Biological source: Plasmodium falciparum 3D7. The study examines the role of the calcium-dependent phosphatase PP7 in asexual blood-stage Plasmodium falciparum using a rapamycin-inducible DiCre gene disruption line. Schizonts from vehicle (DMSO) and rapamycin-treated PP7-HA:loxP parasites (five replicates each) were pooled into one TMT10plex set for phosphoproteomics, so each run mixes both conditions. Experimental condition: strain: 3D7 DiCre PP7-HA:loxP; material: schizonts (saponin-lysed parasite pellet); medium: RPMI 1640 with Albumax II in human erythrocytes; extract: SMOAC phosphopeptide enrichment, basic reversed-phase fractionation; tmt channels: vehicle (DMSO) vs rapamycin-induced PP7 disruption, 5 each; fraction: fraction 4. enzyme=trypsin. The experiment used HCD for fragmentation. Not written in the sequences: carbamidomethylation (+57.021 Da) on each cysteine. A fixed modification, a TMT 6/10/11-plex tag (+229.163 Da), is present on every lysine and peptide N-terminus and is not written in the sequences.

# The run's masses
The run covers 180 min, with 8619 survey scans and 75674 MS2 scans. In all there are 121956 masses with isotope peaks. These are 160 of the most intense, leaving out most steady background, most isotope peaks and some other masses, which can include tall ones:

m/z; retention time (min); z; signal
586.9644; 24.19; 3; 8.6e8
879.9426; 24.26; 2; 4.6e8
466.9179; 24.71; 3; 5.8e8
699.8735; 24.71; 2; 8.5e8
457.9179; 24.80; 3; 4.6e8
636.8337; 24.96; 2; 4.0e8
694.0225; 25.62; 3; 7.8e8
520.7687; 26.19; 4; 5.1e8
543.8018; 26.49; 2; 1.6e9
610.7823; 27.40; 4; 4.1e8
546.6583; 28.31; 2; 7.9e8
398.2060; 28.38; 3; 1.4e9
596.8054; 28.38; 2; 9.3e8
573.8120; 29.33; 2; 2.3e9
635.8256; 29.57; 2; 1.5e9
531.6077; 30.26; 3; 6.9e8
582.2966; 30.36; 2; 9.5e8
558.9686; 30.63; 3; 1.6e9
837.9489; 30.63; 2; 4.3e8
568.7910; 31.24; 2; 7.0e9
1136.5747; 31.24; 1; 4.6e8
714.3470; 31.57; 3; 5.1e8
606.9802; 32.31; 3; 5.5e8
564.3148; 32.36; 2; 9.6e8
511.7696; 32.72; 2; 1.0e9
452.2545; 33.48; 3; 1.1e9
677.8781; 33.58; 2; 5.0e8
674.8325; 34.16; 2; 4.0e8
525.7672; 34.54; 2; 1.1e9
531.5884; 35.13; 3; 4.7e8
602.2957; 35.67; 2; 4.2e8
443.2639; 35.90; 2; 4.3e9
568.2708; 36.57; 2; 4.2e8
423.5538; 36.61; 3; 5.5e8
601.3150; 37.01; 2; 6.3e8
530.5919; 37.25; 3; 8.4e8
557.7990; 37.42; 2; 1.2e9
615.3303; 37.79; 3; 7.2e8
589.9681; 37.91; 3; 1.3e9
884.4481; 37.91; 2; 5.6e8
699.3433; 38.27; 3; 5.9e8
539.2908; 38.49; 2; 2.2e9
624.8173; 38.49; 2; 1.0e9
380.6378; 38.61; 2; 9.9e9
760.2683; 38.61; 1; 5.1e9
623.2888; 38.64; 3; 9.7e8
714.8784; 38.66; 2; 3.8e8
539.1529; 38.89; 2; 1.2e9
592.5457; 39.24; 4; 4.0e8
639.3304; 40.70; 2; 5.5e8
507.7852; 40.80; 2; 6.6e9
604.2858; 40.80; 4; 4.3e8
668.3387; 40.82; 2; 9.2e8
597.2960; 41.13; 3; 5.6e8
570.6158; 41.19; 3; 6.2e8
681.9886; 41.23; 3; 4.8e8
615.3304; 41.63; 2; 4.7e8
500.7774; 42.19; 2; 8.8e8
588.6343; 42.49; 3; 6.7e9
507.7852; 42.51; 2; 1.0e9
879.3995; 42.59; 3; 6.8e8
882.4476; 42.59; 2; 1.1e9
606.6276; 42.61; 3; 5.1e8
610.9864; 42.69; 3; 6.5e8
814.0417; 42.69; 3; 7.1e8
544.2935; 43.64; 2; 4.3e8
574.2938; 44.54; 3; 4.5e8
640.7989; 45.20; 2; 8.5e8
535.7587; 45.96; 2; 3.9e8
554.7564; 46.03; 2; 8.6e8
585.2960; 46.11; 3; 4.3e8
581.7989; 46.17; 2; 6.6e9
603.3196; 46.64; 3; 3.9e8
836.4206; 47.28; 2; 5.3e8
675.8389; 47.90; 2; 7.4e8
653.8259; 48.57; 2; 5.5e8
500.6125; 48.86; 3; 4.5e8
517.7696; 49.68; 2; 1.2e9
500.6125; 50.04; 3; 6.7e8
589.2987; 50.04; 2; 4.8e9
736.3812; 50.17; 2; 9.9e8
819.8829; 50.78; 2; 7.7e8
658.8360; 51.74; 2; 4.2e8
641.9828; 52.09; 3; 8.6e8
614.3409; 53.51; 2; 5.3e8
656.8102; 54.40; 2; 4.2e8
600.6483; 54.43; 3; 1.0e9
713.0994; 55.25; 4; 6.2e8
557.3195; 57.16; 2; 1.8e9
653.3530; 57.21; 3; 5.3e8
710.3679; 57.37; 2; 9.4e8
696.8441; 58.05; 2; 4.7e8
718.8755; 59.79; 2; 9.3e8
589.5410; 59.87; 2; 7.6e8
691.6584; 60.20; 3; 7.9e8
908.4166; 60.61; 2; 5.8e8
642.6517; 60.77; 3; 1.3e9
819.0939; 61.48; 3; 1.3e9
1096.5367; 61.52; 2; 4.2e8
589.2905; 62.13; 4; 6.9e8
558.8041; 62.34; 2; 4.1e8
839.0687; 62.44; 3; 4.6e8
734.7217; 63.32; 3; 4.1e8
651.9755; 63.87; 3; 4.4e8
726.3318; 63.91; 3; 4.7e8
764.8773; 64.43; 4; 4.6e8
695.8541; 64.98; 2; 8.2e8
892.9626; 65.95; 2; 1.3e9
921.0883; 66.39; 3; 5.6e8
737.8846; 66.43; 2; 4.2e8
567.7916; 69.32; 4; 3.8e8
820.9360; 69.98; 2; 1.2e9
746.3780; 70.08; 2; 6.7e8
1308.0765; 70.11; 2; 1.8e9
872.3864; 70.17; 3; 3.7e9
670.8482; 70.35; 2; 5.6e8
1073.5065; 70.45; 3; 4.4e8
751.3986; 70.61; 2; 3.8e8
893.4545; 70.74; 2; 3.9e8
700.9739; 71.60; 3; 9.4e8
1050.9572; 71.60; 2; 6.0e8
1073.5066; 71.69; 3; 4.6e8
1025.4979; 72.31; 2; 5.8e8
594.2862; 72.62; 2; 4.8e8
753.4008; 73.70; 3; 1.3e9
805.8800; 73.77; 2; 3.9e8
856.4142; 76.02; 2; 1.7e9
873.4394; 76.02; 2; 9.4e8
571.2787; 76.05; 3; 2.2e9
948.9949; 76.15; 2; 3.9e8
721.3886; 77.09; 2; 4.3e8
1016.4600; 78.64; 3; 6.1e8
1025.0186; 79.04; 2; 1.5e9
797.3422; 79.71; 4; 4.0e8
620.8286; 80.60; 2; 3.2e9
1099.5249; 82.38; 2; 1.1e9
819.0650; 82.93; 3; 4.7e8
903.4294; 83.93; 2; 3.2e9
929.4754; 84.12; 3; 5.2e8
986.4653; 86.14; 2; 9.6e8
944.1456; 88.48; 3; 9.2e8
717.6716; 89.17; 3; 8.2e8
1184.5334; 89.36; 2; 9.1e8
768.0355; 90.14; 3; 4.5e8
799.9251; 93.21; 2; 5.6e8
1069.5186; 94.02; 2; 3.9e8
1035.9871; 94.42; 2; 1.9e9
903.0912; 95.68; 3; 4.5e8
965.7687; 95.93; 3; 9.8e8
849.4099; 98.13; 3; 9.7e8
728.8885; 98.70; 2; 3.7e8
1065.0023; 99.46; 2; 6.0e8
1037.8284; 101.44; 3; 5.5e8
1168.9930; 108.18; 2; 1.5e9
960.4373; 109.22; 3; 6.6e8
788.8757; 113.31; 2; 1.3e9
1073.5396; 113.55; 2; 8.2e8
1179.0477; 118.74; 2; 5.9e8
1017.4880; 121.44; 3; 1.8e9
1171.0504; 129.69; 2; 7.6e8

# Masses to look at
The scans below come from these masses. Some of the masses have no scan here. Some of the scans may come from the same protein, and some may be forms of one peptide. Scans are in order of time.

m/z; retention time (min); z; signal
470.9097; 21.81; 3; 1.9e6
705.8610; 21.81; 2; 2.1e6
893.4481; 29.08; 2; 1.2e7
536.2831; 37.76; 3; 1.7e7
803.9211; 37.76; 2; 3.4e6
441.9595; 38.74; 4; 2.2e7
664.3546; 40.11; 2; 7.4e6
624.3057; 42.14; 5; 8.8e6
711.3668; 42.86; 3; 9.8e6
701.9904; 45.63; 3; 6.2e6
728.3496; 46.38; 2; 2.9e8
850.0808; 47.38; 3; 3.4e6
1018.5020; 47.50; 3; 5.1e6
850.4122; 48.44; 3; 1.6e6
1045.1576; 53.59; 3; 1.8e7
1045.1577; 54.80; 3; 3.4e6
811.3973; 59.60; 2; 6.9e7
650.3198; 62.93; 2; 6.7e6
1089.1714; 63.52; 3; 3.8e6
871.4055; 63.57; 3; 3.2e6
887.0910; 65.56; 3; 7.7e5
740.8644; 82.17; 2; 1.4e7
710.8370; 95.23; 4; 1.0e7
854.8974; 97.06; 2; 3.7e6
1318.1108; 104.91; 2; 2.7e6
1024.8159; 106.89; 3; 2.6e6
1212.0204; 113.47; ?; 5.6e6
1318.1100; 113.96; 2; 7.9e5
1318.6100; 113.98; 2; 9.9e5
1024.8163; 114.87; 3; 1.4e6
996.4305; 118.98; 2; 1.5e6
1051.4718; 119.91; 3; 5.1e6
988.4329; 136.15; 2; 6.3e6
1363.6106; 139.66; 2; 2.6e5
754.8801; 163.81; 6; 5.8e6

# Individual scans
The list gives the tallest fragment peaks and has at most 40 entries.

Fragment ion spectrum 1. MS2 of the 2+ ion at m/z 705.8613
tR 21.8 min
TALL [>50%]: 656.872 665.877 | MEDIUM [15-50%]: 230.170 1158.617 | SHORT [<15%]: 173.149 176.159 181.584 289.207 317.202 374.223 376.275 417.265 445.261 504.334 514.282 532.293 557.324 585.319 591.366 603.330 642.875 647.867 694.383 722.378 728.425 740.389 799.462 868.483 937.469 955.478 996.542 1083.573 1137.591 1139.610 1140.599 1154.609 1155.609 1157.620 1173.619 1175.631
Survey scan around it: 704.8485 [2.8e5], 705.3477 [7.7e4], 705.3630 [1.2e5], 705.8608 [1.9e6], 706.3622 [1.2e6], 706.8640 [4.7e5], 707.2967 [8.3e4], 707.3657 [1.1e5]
Potential peptides: {"SGAS[+79.9663]AHSQK": "98%"}
Ions assigned: 230.170 = tag ion, 289.207 = a1, 317.202 = b1, 374.223 = b2, 376.275 = y1, 417.265 = a3, 445.261 = b3, 504.334 = y2, 514.282 = b4-H3PO4, 585.319 = b5-H3PO4, 591.366 = y3, 656.872 = precursor-H3PO4^2, 722.378 = b6-H3PO4, 728.425 = y4, 799.462 = y5, 868.483 = y6-H3PO4, 937.469 = b8-H3PO4, 996.542 = y8-H3PO4

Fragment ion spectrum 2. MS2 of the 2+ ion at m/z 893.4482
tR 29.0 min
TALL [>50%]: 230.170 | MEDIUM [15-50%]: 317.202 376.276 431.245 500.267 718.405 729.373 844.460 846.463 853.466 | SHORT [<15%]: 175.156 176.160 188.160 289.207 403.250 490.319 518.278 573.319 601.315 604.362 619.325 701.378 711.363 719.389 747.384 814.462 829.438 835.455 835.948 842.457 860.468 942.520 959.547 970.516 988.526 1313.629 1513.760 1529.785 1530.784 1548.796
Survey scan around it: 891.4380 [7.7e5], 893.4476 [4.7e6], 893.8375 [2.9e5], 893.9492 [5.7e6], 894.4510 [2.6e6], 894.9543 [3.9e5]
Potential peptides: {"SNST[+79.9663]QIQNNNK": "85%", "SNS[+79.9663]TQIQNNNK": "15%"}
Ions assigned (best match): 230.170 = tag ion, 289.207 = a1, 317.202 = b1, 376.276 = y1, 403.250 = a2, 431.245 = b2, 490.319 = y2, 500.267 = b3-H2O, 518.278 = b3, 601.315 = b4-H3PO4, 604.362 = y3, 701.378 = y4-NH3, 718.405 = y4, 729.373 = b5-H3PO4, 829.438 = y5-NH3, 842.457 = b6-H3PO4, 844.460 = precursor-H3PO4^2, 846.463 = y5, 942.520 = y6-NH3, 959.547 = y6, 970.516 = b7-H3PO4

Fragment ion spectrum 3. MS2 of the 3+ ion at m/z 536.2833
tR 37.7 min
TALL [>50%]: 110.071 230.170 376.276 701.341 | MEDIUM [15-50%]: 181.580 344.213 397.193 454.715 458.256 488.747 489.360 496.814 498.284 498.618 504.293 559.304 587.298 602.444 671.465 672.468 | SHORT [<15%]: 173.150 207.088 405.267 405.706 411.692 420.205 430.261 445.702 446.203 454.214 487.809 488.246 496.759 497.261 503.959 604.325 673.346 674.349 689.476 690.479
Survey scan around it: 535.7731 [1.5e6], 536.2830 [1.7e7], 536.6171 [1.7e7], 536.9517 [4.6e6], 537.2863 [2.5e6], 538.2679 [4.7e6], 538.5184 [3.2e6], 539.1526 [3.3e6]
Potential peptides: {"NNENHS[+79.9663]LIK": "99%"}
Ions assigned: 110.071 = immonium H, 230.170 = tag ion, 344.213 = b1, 376.276 = y1, 430.261 = a2, 454.214 = b6-H3PO4^2, 458.256 = b2, 489.360 = y2, 559.304 = a3, 587.298 = b3, 602.444 = y3, 671.465 = y4-H3PO4, 673.346 = a4, 701.341 = b4

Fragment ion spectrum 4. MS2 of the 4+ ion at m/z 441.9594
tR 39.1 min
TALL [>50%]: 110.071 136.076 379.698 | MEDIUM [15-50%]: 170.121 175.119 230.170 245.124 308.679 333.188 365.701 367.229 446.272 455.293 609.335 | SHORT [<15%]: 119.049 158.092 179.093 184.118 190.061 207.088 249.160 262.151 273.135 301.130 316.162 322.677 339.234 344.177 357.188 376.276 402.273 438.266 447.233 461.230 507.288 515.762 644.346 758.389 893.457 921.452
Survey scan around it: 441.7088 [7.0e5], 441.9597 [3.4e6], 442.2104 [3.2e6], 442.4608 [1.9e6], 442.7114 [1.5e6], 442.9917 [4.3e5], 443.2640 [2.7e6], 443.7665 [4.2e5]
Potential peptides: {"HAS[+79.9663]HNYHYLASR": "99%"}
Ions assigned: 110.071 = immonium H, 136.076 = immonium Y, 158.092 = y1-NH3, 175.119 = y1, 184.118 = b1^2, 230.170 = tag ion, 245.124 = y2-NH3, 262.151 = y2, 273.135 = int YH-CO, 301.130 = int YH, 316.162 = y3-NH3, 322.677 = b4-H3PO4^2, 333.188 = y3, 339.234 = a1, 367.229 = b1, 379.698 = b5-H3PO4^2, 438.266 = b2, 446.272 = y4, 461.230 = b6-H3PO4^2, 507.288 = b3-H3PO4, 609.335 = y5, 644.346 = b4-H3PO4, 758.389 = b5-H3PO4, 921.452 = b6-H3PO4

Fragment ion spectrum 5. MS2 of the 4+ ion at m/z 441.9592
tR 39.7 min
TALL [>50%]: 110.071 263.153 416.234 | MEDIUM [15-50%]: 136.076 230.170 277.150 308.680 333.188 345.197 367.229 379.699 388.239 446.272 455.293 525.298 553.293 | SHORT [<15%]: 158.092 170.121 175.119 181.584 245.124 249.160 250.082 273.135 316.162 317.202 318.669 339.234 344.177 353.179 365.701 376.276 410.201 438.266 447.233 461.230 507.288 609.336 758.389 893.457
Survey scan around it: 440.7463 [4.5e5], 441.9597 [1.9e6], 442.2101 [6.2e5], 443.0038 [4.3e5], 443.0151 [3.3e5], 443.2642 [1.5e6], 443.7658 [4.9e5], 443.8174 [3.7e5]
The same precursor as scan 4. The peaks in common include that scan's b1, b2, y1, y3, y4 and y5.
Potential peptides: {"HAS[+79.9663]HNYHYLASR": "90%", "HASHNY[+79.9663]HYLASR": "10%"}
Ions assigned (best match): 110.071 = immonium H, 136.076 = immonium Y, 158.092 = y1-NH3, 175.119 = y1, 230.170 = tag ion, 245.124 = y2-NH3, 316.162 = y3-NH3, 333.188 = y3, 339.234 = a1, 367.229 = b1, 379.699 = b5-H3PO4^2, 438.266 = b2, 446.272 = y4, 461.230 = b6-H3PO4^2, 507.288 = b3-H3PO4, 609.336 = y5, 758.389 = b5-H3PO4

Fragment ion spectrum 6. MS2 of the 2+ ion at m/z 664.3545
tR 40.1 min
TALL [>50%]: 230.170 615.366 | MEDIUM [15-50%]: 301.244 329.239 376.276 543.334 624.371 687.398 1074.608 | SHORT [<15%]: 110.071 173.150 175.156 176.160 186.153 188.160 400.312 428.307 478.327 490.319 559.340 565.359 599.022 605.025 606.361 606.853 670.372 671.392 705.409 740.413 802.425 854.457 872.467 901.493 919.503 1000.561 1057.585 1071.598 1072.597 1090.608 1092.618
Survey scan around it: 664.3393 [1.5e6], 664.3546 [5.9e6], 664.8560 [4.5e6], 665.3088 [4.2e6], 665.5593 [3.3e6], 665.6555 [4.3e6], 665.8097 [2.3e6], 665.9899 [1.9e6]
Potential peptides: {"VVDQS[+79.9663]NK": "99%"}
Ions assigned: 230.170 = tag ion, 301.244 = a1, 329.239 = b1, 376.276 = y1, 400.312 = a2, 428.307 = b2, 490.319 = y2, 543.334 = b3, 559.340 = y3-H3PO4, 615.366 = precursor-H3PO4^2, 671.392 = b4, 687.398 = y4-H3PO4, 740.413 = b5-H3PO4, 802.425 = y5-H3PO4, 854.457 = b6-H3PO4, 901.493 = y6-H3PO4

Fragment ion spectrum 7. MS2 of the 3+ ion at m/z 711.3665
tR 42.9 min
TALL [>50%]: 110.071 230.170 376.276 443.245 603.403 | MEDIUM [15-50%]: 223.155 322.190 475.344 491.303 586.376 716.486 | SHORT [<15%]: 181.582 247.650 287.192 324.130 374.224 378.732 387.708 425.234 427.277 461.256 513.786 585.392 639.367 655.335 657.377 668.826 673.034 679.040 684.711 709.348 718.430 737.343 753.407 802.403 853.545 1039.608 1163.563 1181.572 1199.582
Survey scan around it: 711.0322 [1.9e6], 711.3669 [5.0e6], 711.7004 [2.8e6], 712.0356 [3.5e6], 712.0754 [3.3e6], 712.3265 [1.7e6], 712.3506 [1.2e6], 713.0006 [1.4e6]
Potential peptides: {"GSS[+79.9663]PVNNQGEHIQVK": "98%"}
Ions assigned: 110.071 = immonium H, 230.170 = tag ion, 287.192 = b1, 324.130 = int GEH, 374.224 = b2, 376.276 = y1, 427.277 = y5^2, 443.245 = b3-H3PO4, 475.344 = y2, 585.392 = y3-H2O, 586.376 = y3-NH3, 603.403 = y3, 639.367 = b5-H3PO4, 709.348 = a5, 716.486 = y4, 737.343 = b5, 753.407 = b6-H3PO4, 853.545 = y5, 1039.608 = y7, 1181.572 = b10-H3PO4

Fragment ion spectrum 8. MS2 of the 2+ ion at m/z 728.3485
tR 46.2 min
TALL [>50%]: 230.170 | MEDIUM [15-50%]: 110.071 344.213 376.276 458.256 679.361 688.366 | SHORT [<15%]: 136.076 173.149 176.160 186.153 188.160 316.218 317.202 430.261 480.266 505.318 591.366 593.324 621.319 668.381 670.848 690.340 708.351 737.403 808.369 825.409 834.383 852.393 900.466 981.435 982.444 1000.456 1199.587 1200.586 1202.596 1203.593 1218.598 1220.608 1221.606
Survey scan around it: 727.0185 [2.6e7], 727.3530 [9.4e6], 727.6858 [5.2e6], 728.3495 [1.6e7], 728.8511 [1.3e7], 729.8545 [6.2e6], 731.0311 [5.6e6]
Potential peptides: {"NNYS[+79.9663]YEK": "99%"}
Ions assigned: 136.076 = immonium Y, 230.170 = tag ion, 316.218 = a1, 344.213 = b1, 376.276 = y1, 430.261 = a2, 458.256 = b2, 505.318 = y2, 593.324 = a3, 621.319 = b3, 668.381 = y3, 679.361 = precursor-H3PO4^2, 690.340 = b4-H3PO4, 737.403 = y4-H3PO4, 900.466 = y5-H3PO4, 982.444 = b6-H3PO4

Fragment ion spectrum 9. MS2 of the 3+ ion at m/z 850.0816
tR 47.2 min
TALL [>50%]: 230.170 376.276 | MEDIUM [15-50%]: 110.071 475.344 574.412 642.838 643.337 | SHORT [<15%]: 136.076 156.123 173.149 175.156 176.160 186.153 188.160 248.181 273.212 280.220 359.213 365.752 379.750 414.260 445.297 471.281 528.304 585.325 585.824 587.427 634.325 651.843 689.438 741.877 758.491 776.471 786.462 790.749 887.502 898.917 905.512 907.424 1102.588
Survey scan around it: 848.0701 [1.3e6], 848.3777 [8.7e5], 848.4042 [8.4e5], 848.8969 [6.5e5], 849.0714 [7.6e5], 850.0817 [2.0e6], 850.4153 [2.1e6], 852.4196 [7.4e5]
Potential peptides: {"KGNS[+79.9663]NNNDM[+15.9949]NESDVVK": "99%"}
Ions assigned: 230.170 = tag ion, 376.276 = y1, 379.750 = b3^2, 414.260 = b4-H3PO4^2, 471.281 = b5-H3PO4^2, 475.344 = y2, 528.304 = b6-H3PO4^2, 574.412 = y3, 585.325 = b7-H3PO4^2, 585.824 = b7-H3PO4^2 isotope, 587.427 = b1, 642.838 = b8-H3PO4^2, 643.337 = b8-H3PO4^2 isotope, 689.438 = y4, 758.491 = b3, 776.471 = y5, 887.502 = y6-H2O, 905.512 = y6, 1102.588 = y8-CH4SO

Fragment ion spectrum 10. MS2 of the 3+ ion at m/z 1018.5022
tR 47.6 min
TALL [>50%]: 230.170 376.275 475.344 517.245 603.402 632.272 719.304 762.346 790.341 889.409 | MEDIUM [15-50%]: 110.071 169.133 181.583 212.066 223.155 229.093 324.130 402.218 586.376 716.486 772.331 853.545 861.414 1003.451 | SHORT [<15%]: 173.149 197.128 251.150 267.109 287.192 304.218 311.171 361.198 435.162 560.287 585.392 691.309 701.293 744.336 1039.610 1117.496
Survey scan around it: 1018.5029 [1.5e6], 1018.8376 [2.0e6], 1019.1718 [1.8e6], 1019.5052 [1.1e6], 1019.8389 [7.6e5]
Compared with scan 7, the neutral mass is about 921.41 Da heavier. Recurring here: that scan's b1, y1, y2, y3, y4, y5 and y7.
Potential peptides: {"GDDDSAVNNNGSSPVNNQGEHIQVK": "99%"}
Ions assigned: 110.071 = immonium H, 169.133 = int PV-CO, 197.128 = int PV, 223.155 = int HI-CO, 229.093 = int NN, 230.170 = tag ion, 251.150 = int HI, 267.109 = int EH, 287.192 = b1, 311.171 = int PVN, 324.130 = int GEH, 376.275 = y1, 402.218 = b2, 475.344 = y2, 517.245 = b3, 585.392 = y3-H2O, 586.376 = y3-NH3, 603.402 = y3, 632.272 = b4, 691.309 = a5, 701.293 = b5-H2O, 716.486 = y4, 719.304 = b5, 762.346 = a6, 772.331 = b6-H2O, 790.341 = b6, 853.545 = y5, 861.414 = a7, 889.409 = b7, 1003.451 = b8, 1039.610 = y7, 1117.496 = b9

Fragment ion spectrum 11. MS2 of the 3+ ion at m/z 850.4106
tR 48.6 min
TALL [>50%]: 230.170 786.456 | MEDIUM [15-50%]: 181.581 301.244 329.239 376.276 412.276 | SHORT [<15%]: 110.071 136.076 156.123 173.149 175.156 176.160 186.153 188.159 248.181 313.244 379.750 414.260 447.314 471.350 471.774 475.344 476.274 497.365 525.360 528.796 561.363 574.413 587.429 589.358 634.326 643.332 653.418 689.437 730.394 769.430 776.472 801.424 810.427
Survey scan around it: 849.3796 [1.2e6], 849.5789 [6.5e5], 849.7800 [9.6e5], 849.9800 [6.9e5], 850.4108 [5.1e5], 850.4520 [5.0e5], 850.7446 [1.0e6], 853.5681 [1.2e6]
Relative to scan 9, the neutral mass is about 0.99 Da heavier. Recurring here: scan 9's b1, b3^2, y1, y2, y3, y4 and y5.
Potential peptides: {"KGNS[+79.9663]N[+0.9840]NNDM[+15.9949]NESDVVK": "80%", "KGNS[+79.9663]NN[+0.9840]NDM[+15.9949]NESDVVK": "5%"}
Ions assigned (best match): 230.170 = tag ion, 376.276 = y1, 379.750 = b3^2, 414.260 = b4-H3PO4^2, 471.774 = b5-H3PO4^2, 475.344 = y2, 528.796 = b6-H3PO4^2, 574.413 = y3, 587.429 = b1, 643.332 = b8-H3PO4^2, 689.437 = y4, 776.472 = y5

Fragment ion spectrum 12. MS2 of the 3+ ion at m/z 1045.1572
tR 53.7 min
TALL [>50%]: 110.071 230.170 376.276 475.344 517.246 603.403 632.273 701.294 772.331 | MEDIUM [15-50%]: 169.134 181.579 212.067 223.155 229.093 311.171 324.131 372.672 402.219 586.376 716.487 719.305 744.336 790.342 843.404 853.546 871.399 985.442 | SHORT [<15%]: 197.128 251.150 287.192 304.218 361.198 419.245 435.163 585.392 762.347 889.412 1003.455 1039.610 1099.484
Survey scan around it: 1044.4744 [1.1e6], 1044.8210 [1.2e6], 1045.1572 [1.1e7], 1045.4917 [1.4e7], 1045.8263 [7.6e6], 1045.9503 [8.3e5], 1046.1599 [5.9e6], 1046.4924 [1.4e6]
Against scan 10, this peptide measures about 79.96 Da heavier. Recurring here: that scan's b7, b8, y1, y2, y3, y4, y5 and y7.
Potential peptides: {"GDDDSAVNNNGSS[+79.9663]PVNNQGEHIQVK": "75%", "GDDDSAVNNNGS[+79.9663]SPVNNQGEHIQVK": "25%"}
Ions assigned (best match): 110.071 = immonium H, 169.134 = int PV-CO, 197.128 = int PV, 223.155 = int HI-CO, 229.093 = int NN, 230.170 = tag ion, 251.150 = int HI, 287.192 = b1, 311.171 = int PVN, 324.131 = int GEH, 376.276 = y1, 402.219 = b2, 475.344 = y2, 517.246 = b3, 585.392 = y3-H2O, 586.376 = y3-NH3, 603.403 = y3, 632.273 = b4, 701.294 = b5-H2O, 716.487 = y4, 719.305 = b5, 762.347 = a6, 772.331 = b6-H2O, 790.342 = b6, 853.546 = y5, 871.399 = b7-H2O, 889.412 = b7, 985.442 = b8-H2O, 1003.455 = b8, 1039.610 = y7, 1099.484 = b9-H2O

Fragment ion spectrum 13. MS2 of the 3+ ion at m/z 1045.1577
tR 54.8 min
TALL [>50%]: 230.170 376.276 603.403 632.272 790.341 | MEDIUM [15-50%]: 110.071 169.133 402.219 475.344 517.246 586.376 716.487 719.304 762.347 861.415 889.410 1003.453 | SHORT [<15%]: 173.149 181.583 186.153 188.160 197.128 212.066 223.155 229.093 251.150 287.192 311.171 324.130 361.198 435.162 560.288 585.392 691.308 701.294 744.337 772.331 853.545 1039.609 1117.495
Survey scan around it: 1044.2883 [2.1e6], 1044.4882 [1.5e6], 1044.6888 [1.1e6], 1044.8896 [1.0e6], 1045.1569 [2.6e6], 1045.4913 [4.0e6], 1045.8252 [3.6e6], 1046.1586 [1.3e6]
Against scan 10, the neutral mass is about 79.97 Da heavier. Shared peaks include that scan's b8, b9, y1, y2, y3, y4, y5 and y7.
Potential peptides: {"GDDDSAVNNNGSS[+79.9663]PVNNQGEHIQVK": "75%", "GDDDSAVNNNGS[+79.9663]SPVNNQGEHIQVK": "25%"}
Ions assigned (best match): 110.071 = immonium H, 169.133 = int PV-CO, 197.128 = int PV, 223.155 = int HI-CO, 229.093 = int NN, 230.170 = tag ion, 251.150 = int HI, 287.192 = b1, 311.171 = int PVN, 324.130 = int GEH, 376.276 = y1, 402.219 = b2, 475.344 = y2, 517.246 = b3, 585.392 = y3-H2O, 586.376 = y3-NH3, 603.403 = y3, 632.272 = b4, 691.308 = a5, 701.294 = b5-H2O, 716.487 = y4, 719.304 = b5, 762.347 = a6, 772.331 = b6-H2O, 790.341 = b6, 853.545 = y5, 861.415 = a7, 889.410 = b7, 1003.453 = b8, 1039.609 = y7, 1117.495 = b9

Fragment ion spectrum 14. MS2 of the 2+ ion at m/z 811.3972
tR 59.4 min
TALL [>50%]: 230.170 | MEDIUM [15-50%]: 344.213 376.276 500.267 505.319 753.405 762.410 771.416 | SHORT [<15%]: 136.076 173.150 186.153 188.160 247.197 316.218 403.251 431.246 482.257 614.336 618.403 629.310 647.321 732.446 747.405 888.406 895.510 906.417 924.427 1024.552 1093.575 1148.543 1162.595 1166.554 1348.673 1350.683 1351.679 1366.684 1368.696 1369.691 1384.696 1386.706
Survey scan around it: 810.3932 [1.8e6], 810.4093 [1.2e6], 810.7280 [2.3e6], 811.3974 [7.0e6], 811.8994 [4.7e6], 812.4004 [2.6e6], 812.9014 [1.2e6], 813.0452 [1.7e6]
Potential peptides: {"NSS[+79.9663]EYNIEK": "99%"}
Ions assigned: 136.076 = immonium Y, 230.170 = tag ion, 316.218 = a1, 344.213 = b1, 376.276 = y1, 403.251 = a2, 431.246 = b2, 500.267 = b3-H3PO4, 505.319 = y2, 618.403 = y3, 629.310 = b4-H3PO4, 732.446 = y4, 762.410 = precursor-H3PO4^2, 895.510 = y5, 906.417 = b6-H3PO4, 1024.552 = y6, 1093.575 = y7-H3PO4, 1148.543 = b8-H3PO4

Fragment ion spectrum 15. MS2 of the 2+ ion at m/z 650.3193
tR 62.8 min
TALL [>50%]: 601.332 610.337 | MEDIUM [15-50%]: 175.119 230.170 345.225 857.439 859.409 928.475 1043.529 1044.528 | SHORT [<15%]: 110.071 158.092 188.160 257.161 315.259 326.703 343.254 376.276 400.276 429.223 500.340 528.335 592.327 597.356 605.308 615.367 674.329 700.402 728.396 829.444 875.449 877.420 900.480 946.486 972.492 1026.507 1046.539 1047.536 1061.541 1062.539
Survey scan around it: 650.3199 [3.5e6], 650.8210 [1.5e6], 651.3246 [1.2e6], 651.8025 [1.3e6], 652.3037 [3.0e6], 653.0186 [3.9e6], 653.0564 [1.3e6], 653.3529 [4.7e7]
Potential peptides: {"LGQS[+79.9663]MEAVR": "99%"}
Ions assigned: 158.092 = y1-NH3, 175.119 = y1, 230.170 = tag ion, 257.161 = y2-NH3, 315.259 = a1, 343.254 = b1, 345.225 = y3, 400.276 = b2, 500.340 = a3, 528.335 = b3, 597.356 = b4-H3PO4, 601.332 = precursor-H3PO4^2, 605.308 = y5, 674.329 = y6-H3PO4, 728.396 = b5-H3PO4, 857.439 = b6-H3PO4, 859.409 = y8-H3PO4, 928.475 = b7-H3PO4

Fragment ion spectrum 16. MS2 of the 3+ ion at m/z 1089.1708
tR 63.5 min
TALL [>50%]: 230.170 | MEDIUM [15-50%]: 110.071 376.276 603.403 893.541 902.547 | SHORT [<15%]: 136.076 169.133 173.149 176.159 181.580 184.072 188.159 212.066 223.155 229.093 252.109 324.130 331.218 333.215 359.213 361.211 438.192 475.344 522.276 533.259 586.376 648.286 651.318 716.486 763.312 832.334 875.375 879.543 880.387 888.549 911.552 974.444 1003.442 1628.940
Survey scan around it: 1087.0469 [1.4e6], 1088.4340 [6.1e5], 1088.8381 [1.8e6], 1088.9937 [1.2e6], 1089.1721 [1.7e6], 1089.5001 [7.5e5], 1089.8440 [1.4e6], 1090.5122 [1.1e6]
Potential peptides: {"MGDDDS[+79.9663]AVNNNGSSPVNNQGEHIQVK at M+1": "60%", "MGDDDSAVNNNGSS[+79.9663]PVNNQGEHIQVK at M+1": "20%", "MGDDDSAVNNNGS[+79.9663]SPVNNQGEHIQVK at M+1": "5%"}
Ions assigned (best match): 110.071 = immonium H, 230.170 = tag ion, 324.130 = int GEH, 333.215 = a1, 361.211 = b1, 376.276 = y1, 475.344 = y2, 533.259 = b3, 586.376 = y3-NH3, 603.403 = y3, 648.286 = b4, 716.486 = y4, 763.312 = b5, 832.334 = b6-H3PO4

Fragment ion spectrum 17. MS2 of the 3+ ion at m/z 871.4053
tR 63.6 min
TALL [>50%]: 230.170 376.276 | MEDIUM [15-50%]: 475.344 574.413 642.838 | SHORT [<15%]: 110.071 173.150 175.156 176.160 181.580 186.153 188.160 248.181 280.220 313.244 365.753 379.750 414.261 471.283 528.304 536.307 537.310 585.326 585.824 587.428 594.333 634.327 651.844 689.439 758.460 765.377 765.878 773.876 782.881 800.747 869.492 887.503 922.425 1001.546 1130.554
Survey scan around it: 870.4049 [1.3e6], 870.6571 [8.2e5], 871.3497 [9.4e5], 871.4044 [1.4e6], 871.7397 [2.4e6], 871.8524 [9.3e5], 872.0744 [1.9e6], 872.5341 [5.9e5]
Relative to scan 9, the neutral mass is about 63.97 Da heavier. Shared peaks include scan 9's b1, b3^2, y1, y2, y3 and y4.
Potential peptides: {"KGNS[+79.9663]NNNDMNES[+79.9663]DVVK": "99%"}
Ions assigned: 230.170 = tag ion, 376.276 = y1, 379.750 = b3^2, 414.261 = b4-H3PO4^2, 471.283 = b5-H3PO4^2, 475.344 = y2, 528.304 = b6-H3PO4^2, 574.413 = y3, 585.326 = b7-H3PO4^2, 585.824 = b7-H3PO4^2 isotope, 587.428 = b1, 642.838 = b8-H3PO4^2, 689.439 = y4, 758.460 = y5-H3PO4, 765.377 = b10-H3PO4^2, 765.878 = b10-H3PO4^2 isotope, 887.503 = y6-H3PO4, 1001.546 = y7-H3PO4

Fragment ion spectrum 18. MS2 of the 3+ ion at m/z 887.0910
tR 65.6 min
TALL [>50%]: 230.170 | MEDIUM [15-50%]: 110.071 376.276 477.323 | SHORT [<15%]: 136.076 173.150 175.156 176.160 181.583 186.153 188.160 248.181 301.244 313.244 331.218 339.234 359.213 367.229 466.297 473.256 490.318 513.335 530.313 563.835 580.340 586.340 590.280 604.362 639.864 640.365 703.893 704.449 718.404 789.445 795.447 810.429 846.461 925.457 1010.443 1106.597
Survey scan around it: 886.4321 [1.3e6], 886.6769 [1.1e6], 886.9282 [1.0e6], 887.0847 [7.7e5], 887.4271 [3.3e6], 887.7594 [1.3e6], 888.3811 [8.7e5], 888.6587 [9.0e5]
Against scan 2, this peptide measures about 873.37 Da heavier. Recurring here: that scan's y1, y2, y3, y4 and y5.
Potential peptides: {"ENLKS[+79.9663]NS[+79.9663]T[+79.9663]QIQNNNK": "95%"}
Ions assigned: 230.170 = tag ion, 331.218 = a1, 359.213 = b1, 376.276 = y1, 473.256 = b2, 490.318 = y2, 563.835 = b6-H3PO4^2, 586.340 = b3, 604.362 = y3, 718.404 = y4, 846.461 = y5

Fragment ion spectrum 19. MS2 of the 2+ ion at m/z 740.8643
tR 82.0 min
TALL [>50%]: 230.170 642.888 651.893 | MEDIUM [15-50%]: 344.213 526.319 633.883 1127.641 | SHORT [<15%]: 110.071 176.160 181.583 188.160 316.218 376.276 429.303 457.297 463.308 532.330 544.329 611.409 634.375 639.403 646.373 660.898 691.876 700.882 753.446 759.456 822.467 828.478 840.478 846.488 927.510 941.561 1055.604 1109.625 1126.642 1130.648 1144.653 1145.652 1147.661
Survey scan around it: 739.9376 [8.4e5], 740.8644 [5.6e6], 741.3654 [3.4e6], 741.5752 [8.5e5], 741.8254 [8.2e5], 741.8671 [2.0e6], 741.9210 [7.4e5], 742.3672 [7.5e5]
Potential peptides: {"NLS[+79.9663]LNS[+79.9663]SK": "90%", "NLS[+79.9663]LNSS[+79.9663]K": "10%"}
Ions assigned (best match): 230.170 = tag ion, 316.218 = a1, 344.213 = b1, 376.276 = y1, 429.303 = a2, 457.297 = b2, 463.308 = y2, 526.319 = b3-H3PO4, 532.330 = y3-H3PO4, 639.403 = b4-H3PO4, 646.373 = y4-H3PO4, 691.876 = precursor-H3PO4^2, 753.446 = b5-H3PO4, 759.456 = y5-H3PO4

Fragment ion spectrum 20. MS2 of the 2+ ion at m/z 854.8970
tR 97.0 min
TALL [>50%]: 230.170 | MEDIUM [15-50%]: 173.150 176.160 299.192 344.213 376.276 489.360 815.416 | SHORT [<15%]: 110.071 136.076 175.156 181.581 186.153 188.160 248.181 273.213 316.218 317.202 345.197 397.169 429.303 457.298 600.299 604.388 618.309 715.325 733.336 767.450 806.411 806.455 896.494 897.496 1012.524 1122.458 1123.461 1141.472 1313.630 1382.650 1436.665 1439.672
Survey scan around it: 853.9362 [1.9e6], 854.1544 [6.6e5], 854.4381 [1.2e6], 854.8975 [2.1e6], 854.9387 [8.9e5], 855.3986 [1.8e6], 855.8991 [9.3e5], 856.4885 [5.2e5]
Potential peptides: {"S[+79.9663]WDDEYDIK": "99%"}
Ions assigned: 136.076 = immonium Y, 230.170 = tag ion, 376.276 = y1, 397.169 = b1, 489.360 = y2, 600.299 = b3-H3PO4, 604.388 = y3, 715.325 = b4-H3PO4, 767.450 = y4, 896.494 = y5, 1122.458 = b7-H3PO4

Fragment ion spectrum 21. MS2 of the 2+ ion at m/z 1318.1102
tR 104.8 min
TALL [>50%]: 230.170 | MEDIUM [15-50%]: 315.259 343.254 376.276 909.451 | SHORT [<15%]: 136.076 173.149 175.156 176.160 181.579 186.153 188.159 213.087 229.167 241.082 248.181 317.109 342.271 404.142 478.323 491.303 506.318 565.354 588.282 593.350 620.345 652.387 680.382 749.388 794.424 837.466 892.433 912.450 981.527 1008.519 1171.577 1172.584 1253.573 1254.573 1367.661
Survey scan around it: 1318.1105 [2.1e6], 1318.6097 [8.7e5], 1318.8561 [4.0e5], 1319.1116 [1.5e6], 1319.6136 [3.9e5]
Potential peptides: {"IYSSNDVYLT[+79.9663]EEYEEDK": "95%"}
Ions assigned: 136.076 = immonium Y, 230.170 = tag ion, 315.259 = a1, 317.109 = int SND, 343.254 = b1, 376.276 = y1, 404.142 = int SSND, 478.323 = a2, 491.303 = y2, 506.318 = b2, 565.354 = a3, 593.350 = b3, 620.345 = y3, 652.387 = a4, 680.382 = b4, 749.388 = y4, 794.424 = b5, 892.433 = b6-NH3, 909.451 = b6, 912.450 = y5, 1008.519 = b7, 1171.577 = b8, 1172.584 = b8 isotope, 1253.573 = y8-H3PO4, 1254.573 = y8-H3PO4 isotope

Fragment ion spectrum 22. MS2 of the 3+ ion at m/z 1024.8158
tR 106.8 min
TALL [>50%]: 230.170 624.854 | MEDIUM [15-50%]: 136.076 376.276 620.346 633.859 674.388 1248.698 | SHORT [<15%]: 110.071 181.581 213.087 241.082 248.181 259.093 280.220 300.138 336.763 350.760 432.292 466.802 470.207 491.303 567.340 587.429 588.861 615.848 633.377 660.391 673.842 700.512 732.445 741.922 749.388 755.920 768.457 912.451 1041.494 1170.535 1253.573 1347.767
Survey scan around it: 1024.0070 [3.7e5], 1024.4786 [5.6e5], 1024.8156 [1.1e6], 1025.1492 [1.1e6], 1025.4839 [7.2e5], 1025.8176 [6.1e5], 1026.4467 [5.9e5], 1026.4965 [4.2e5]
Against scan 21, this peptide measures about 437.22 Da heavier. The peaks in common include scan 21's y1, y2, y3, y4 and y5.
Potential peptides: {"KIYS[+79.9663]SNDVYLT[+79.9663]EEYEEDK": "95%"}
Ions assigned: 136.076 = immonium Y, 230.170 = tag ion, 241.082 = int EE-H2O, 259.093 = int EE, 350.760 = b2^2, 376.276 = y1, 432.292 = b3^2, 466.802 = b4-H3PO4^2, 491.303 = y2, 567.340 = b6-H3PO4^2, 587.429 = b1, 620.346 = y3, 624.854 = b7-H3PO4^2, 673.842 = b7^2, 674.388 = b8-H3PO4^2, 700.512 = b2, 749.388 = y4, 755.920 = b9-H3PO4^2, 912.451 = y5, 1041.494 = y6, 1170.535 = y7, 1248.698 = b7-H3PO4, 1253.573 = y8-H3PO4, 1347.767 = b8-H3PO4

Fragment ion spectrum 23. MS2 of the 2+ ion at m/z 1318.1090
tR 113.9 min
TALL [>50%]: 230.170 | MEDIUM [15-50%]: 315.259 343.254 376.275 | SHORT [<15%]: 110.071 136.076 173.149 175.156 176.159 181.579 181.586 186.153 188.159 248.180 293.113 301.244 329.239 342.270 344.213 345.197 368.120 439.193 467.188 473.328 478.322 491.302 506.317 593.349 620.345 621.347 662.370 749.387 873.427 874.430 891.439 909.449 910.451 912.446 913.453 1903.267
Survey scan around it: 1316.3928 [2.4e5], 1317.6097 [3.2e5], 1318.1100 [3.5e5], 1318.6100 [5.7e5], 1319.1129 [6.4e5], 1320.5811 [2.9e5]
The same precursor as scan 21, but 9 min later. A modification may sit on another residue here, which would move the fragments between the two sites. Recurring here: scan 21's b2, b3, b6, y1, y2, y3, y4 and y5.
Potential peptides: {"IYSSNDVY[+79.9663]LTEEYEEDK": "60%", "IYSS[+79.9663]NDVYLTEEYEEDK": "20%", "IYSSNDVYLT[+79.9663]EEYEEDK": "15%"}
Ions assigned (best match): 136.076 = immonium Y, 230.170 = tag ion, 315.259 = a1, 343.254 = b1, 376.275 = y1, 478.322 = a2, 491.302 = y2, 506.317 = b2, 593.349 = b3, 620.345 = y3, 662.370 = b4-H2O, 749.387 = y4, 891.439 = b6-H2O, 909.449 = b6, 912.446 = y5, 913.453 = y5 isotope

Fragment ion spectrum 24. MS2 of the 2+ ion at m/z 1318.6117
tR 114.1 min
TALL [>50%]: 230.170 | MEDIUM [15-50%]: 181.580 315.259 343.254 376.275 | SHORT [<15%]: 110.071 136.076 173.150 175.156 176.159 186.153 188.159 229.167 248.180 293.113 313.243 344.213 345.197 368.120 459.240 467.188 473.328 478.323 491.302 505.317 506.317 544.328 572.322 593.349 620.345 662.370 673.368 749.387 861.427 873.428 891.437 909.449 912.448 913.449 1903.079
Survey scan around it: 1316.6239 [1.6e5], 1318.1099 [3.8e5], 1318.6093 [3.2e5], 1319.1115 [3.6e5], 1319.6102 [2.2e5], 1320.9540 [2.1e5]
Potential peptides: {"IYSSNDVY[+79.9663]LTEEYEEDK at M+1": "65%", "IYSSNDVYLT[+79.9663]EEYEEDK at M+1": "20%", "IYSS[+79.9663]NDVYLTEEYEEDK at M+1": "10%"}
Ions assigned (best match): 136.076 = immonium Y, 230.170 = tag ion, 315.259 = a1, 343.254 = b1, 376.275 = y1, 478.323 = a2, 491.302 = y2, 506.317 = b2, 593.349 = b3, 620.345 = y3, 662.370 = b4-H2O, 749.387 = y4, 891.437 = b6-H2O, 909.449 = b6, 912.448 = y5, 913.449 = y5 isotope

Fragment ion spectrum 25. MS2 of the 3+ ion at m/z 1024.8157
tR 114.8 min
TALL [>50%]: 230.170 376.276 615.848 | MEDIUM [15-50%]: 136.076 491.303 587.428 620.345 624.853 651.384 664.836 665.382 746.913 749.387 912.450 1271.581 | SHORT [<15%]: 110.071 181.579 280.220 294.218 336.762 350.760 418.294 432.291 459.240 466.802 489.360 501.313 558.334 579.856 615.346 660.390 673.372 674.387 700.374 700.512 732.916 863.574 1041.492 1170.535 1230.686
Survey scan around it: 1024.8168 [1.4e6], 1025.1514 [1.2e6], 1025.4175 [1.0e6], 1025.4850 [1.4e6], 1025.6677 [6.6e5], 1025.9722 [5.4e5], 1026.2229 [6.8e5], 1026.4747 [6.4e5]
The same precursor as scan 22, but 8 min later. A modification may sit on another residue here, which would move the fragments between the two sites. Recurring here: scan 22's b3^2, y1, y2, y3, y4, y5, y6 and y7.
Potential peptides: {"KIYS[+79.9663]SNDVY[+79.9663]LTEEYEEDK": "80%", "KIYS[+79.9663]S[+79.9663]NDVYLTEEYEEDK": "10%"}
Ions assigned (best match): 136.076 = immonium Y, 230.170 = tag ion, 294.218 = b1^2, 350.760 = b2^2, 376.276 = y1, 432.291 = b3^2, 466.802 = b4-H3PO4^2, 491.303 = y2, 587.428 = b1, 620.345 = y3, 624.853 = b7-H3PO4^2, 664.836 = b7-H2O^2, 674.387 = b8-H3PO4^2, 700.512 = b2, 749.387 = y4, 863.574 = b3, 912.450 = y5, 1041.492 = y6, 1170.535 = y7, 1271.581 = y8

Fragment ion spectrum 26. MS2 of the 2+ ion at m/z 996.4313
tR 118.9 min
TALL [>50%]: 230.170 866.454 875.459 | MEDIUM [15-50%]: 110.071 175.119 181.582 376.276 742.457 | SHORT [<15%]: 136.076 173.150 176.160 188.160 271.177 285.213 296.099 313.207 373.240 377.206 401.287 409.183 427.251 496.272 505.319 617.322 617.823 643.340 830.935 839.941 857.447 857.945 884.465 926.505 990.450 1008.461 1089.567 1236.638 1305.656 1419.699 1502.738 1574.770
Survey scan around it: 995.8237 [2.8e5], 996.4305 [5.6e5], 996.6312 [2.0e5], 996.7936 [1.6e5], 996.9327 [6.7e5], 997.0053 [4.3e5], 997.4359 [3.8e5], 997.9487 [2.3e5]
Potential peptides: {"M[+15.9949]NS[+79.9663]FYS[+79.9663]DNNIIIR": "99%"}
Ions assigned: 136.076 = immonium Y, 175.119 = y1, 230.170 = tag ion, 271.177 = y2-NH3, 377.206 = b1, 401.287 = y3, 427.251 = b2-CH4SO, 742.457 = y6, 926.505 = y8-H3PO4, 1089.567 = y9-H3PO4, 1236.638 = y10-H3PO4

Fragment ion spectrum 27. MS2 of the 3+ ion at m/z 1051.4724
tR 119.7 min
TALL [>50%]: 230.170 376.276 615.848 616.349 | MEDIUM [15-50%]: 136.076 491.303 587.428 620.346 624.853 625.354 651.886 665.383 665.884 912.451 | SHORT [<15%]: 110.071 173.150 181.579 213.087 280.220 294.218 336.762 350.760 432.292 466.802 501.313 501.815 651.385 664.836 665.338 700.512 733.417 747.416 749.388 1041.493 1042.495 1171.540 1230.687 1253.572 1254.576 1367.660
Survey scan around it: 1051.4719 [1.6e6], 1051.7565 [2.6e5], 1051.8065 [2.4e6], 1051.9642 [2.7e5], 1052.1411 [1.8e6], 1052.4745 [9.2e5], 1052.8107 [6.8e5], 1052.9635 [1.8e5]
Potential peptides: {"KIYS[+79.9663]SNDVY[+79.9663]LT[+79.9663]EEYEEDK": "40%", "KIYS[+79.9663]S[+79.9663]NDVYLT[+79.9663]EEYEEDK": "40%", "KIYS[+79.9663]S[+79.9663]NDVY[+79.9663]LTEEYEEDK": "15%"}
Ions assigned (best match): 136.076 = immonium Y, 230.170 = tag ion, 294.218 = b1^2, 350.760 = b2^2, 376.276 = y1, 432.292 = b3^2, 466.802 = b4-H3PO4^2, 491.303 = y2, 587.428 = b1, 620.346 = y3, 624.853 = b7-H3PO4^2, 625.354 = b7-H3PO4^2 isotope, 664.836 = b7-H2O^2, 665.338 = b7-H2O^2 isotope, 700.512 = b2, 749.388 = y4, 912.451 = y5, 1041.493 = y6, 1042.495 = y6 isotope, 1253.572 = y8-H3PO4, 1254.576 = y8-H3PO4 isotope

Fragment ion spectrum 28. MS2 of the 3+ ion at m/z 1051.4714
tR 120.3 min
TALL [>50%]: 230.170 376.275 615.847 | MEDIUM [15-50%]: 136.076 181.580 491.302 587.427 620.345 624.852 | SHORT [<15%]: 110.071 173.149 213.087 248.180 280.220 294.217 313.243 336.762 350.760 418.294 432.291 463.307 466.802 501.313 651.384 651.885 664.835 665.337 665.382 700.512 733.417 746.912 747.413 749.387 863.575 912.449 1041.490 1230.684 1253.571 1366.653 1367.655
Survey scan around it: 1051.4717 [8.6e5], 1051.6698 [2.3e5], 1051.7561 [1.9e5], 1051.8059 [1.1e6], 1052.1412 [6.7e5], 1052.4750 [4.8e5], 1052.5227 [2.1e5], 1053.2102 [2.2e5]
Potential peptides: {"KIYS[+79.9663]S[+79.9663]NDVYLT[+79.9663]EEYEEDK": "50%", "KIYS[+79.9663]SNDVY[+79.9663]LT[+79.9663]EEYEEDK": "45%"}
Ions assigned (best match): 136.076 = immonium Y, 230.170 = tag ion, 294.217 = b1^2, 350.760 = b2^2, 376.275 = y1, 432.291 = b3^2, 466.802 = b4-H3PO4^2, 491.302 = y2, 587.427 = b1, 620.345 = y3, 664.835 = b7-H3PO4^2, 665.337 = b7-H3PO4^2 isotope, 700.512 = b2, 749.387 = y4, 863.575 = b3, 912.449 = y5, 1041.490 = y6, 1253.571 = y8-H3PO4, 1366.653 = y9-H3PO4, 1367.655 = y9-H3PO4 isotope

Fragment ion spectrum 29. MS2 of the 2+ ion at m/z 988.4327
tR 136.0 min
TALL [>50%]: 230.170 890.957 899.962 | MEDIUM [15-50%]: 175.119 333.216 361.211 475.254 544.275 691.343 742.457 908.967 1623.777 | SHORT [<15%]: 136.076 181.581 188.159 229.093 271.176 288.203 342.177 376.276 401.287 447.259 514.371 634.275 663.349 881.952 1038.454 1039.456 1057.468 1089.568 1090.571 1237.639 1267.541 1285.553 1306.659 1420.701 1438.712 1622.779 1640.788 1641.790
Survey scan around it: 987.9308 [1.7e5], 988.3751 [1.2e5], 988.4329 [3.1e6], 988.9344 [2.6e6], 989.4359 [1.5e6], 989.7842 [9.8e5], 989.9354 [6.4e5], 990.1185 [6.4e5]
Compared with scan 26, the neutral mass is about 16.00 Da lighter. Shared peaks include scan 26's y1, y3 and y6. Shifted by that mass: scan 26's b1 to 361.211.
Potential peptides: {"MNS[+79.9663]FYS[+79.9663]DNNIIIR": "95%"}
Ions assigned: 136.076 = immonium Y, 175.119 = y1, 230.170 = tag ion, 271.176 = y2-NH3, 288.203 = y2, 333.216 = a1, 342.177 = int NNI, 361.211 = b1, 401.287 = y3, 447.259 = a2, 475.254 = b2, 514.371 = y4, 544.275 = b3-H3PO4, 691.343 = b4-H3PO4, 742.457 = y6, 1089.568 = y9-H3PO4

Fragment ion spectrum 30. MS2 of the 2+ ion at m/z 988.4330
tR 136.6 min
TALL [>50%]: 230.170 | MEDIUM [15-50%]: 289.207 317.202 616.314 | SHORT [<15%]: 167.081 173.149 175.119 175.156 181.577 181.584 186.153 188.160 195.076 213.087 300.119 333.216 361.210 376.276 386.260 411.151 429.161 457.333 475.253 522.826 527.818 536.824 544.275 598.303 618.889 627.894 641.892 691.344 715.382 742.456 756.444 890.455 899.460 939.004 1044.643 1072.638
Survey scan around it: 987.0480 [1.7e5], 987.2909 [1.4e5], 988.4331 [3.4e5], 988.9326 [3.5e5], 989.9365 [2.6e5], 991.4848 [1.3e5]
Potential peptides: {"MNS[+79.9663]FYS[+79.9663]DNNIIIR": "50%", "MNS[+79.9663]FY[+79.9663]SDNNIIIR": "40%"}
Ions assigned (best match): 175.119 = y1, 230.170 = tag ion, 333.216 = a1, 361.210 = b1, 475.253 = b2, 544.275 = b3-H3PO4, 691.344 = b4-H3PO4, 742.456 = y6

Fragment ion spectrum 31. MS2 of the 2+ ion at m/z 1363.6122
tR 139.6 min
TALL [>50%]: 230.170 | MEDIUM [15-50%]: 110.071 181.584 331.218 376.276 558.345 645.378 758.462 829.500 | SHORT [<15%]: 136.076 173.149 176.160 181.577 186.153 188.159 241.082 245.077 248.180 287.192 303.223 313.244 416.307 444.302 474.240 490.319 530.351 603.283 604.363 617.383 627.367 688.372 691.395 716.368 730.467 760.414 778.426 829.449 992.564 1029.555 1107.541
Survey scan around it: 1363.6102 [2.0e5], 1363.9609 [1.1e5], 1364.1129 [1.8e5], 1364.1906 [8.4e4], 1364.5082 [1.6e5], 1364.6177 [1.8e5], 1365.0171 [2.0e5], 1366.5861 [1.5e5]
Potential peptides: {"TINSIAYIS[+79.9663]DNS[+79.9663]S[+79.9663]ISSNNK": "70%", "TINSIAYIS[+79.9663]DNSS[+79.9663]IS[+79.9663]SNNK": "5%", "TINSIAYIS[+79.9663]DNS[+79.9663]SIS[+79.9663]SNNK": "5%"}
Ions assigned (best match): 136.076 = immonium Y, 230.170 = tag ion, 303.223 = a1, 331.218 = b1, 376.276 = y1, 416.307 = a2, 444.302 = b2, 490.319 = y2, 530.351 = a3, 558.345 = b3, 604.363 = y3, 617.383 = a4, 627.367 = b4-H2O, 645.378 = b4, 691.395 = y4, 730.467 = a5, 758.462 = b5, 760.414 = y5-H2O, 778.426 = y5, 829.500 = b6, 992.564 = b7

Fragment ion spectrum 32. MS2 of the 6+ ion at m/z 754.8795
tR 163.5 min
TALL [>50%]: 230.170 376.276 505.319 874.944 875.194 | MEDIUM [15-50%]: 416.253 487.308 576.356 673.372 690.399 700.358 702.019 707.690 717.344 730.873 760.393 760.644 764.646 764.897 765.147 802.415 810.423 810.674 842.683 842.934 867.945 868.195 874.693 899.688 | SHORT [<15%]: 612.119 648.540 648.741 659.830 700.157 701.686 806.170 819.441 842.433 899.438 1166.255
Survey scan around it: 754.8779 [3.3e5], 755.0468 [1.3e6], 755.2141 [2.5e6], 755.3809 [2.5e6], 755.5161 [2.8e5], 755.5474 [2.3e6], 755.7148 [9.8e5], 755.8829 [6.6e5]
Potential peptides: unidentified

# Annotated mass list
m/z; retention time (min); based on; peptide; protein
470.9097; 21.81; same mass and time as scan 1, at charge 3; SGAS[+79.9663]AHSQK; Proteasome subunit beta type-6, putative (Q8I0U7)
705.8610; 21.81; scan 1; SGAS[+79.9663]AHSQK; Proteasome subunit beta type-6, putative (Q8I0U7)
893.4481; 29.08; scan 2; SNST[+79.9663]QIQNNNK (site uncertain); Uncharacterized protein (Q8IBF4)
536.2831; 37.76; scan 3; NNENHS[+79.9663]LIK; Uncharacterized protein (Q8IBF4)
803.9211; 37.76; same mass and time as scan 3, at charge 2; NNENHS[+79.9663]LIK; Uncharacterized protein (Q8IBF4)
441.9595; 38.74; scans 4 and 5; HAS[+79.9663]HNYHYLASR; Uncharacterized protein (Q8IBF4)
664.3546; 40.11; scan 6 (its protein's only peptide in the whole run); VVDQS[+79.9663]NK; RuvB-like helicase (Q8IIU3) (rests on one peptide)
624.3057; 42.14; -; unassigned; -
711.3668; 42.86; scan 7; GSS[+79.9663]PVNNQGEHIQVK; Small ubiquitin-related modifier (Q8I444)
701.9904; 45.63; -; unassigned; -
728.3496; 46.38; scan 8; NNYS[+79.9663]YEK; Uncharacterized protein (Q8IBF4)
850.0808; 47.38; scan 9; KGNS[+79.9663]NNNDM[+15.9949]NESDVVK; Uncharacterized protein (Q8IBF4)
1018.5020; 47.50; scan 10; GDDDSAVNNNGSSPVNNQGEHIQVK; Small ubiquitin-related modifier (Q8I444)
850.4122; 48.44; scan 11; KGNS[+79.9663]N[+0.9840]NNDM[+15.9949]NESDVVK (uncertain); Uncharacterized protein (Q8IBF4)
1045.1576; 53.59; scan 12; GDDDSAVNNNGSS[+79.9663]PVNNQGEHIQVK (site uncertain); Small ubiquitin-related modifier (Q8I444)
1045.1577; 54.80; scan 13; GDDDSAVNNNGSS[+79.9663]PVNNQGEHIQVK (site uncertain); Small ubiquitin-related modifier (Q8I444)
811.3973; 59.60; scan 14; NSS[+79.9663]EYNIEK; Uncharacterized protein (Q8IBF4)
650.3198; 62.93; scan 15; LGQS[+79.9663]MEAVR; Small ubiquitin-related modifier (Q8I444)
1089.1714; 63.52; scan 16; MGDDDS[+79.9663]AVNNNGSSPVNNQGEHIQVK at M+1 (site uncertain); Small ubiquitin-related modifier (Q8I444)
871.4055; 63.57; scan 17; KGNS[+79.9663]NNNDMNES[+79.9663]DVVK; Uncharacterized protein (Q8IBF4)
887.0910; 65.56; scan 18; ENLKS[+79.9663]NS[+79.9663]T[+79.9663]QIQNNNK; Uncharacterized protein (Q8IBF4)
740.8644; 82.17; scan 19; NLS[+79.9663]LNS[+79.9663]SK (site uncertain); Uncharacterized protein (Q8IBF4)
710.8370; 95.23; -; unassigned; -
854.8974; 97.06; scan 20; S[+79.9663]WDDEYDIK; Proteasome subunit beta type-6, putative (Q8I0U7)
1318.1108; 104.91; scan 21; IYSSNDVYLT[+79.9663]EEYEEDK; Uncharacterized protein (Q8IBF4)
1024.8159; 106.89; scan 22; KIYS[+79.9663]SNDVYLT[+79.9663]EEYEEDK; Uncharacterized protein (Q8IBF4)
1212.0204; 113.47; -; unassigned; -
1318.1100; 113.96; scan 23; IYSSNDVY[+79.9663]LTEEYEEDK (site uncertain); Uncharacterized protein (Q8IBF4)
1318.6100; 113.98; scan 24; IYSSNDVY[+79.9663]LTEEYEEDK at M+1 (site uncertain); Uncharacterized protein (Q8IBF4)
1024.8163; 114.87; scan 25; KIYS[+79.9663]SNDVY[+79.9663]LTEEYEEDK (site uncertain); Uncharacterized protein (Q8IBF4)
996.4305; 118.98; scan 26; M[+15.9949]NS[+79.9663]FYS[+79.9663]DNNIIIR; Uncharacterized protein (Q8IBF4)
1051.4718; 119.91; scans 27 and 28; KIYS[+79.9663]S[+79.9663]NDVYLT[+79.9663]EEYEEDK (site uncertain); Uncharacterized protein (Q8IBF4)
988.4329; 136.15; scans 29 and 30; MNS[+79.9663]FYS[+79.9663]DNNIIIR; Uncharacterized protein (Q8IBF4)
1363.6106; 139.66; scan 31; TINSIAYIS[+79.9663]DNS[+79.9663]S[+79.9663]ISSNNK (site uncertain); Uncharacterized protein (Q8IBF4)
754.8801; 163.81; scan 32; unassigned; -

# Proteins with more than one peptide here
- Scans 1 and 20: 2 peptides of Proteasome subunit beta type-6, putative (PF3D7_0931800, Q8I0U7). These scans cover residues 16-24 and 76-84 of its 282 residues.
- Scans 2, 3, 4, 5, 8, 9, 11, 14, 17, 18, 19, 21, 22, 23, 24, 25, 26, 27, 28, 29, 30 and 31: 12 peptides of Uncharacterized protein (PF3D7_0730500, Q8IBF4). These scans cover residues 291-306, 579-585, 590-607, 617-635, 934-942, 1013-1025, 1064-1072, 1160-1171, 1257-1264 and 1320-1334 of its 2773 residues.
- Scans 7, 10, 12, 13, 15 and 16: 4 peptides of Small ubiquitin-related modifier (PF3D7_0505800, Q8I444). These scans cover residues 1-26 and 56-64 of its 100 residues.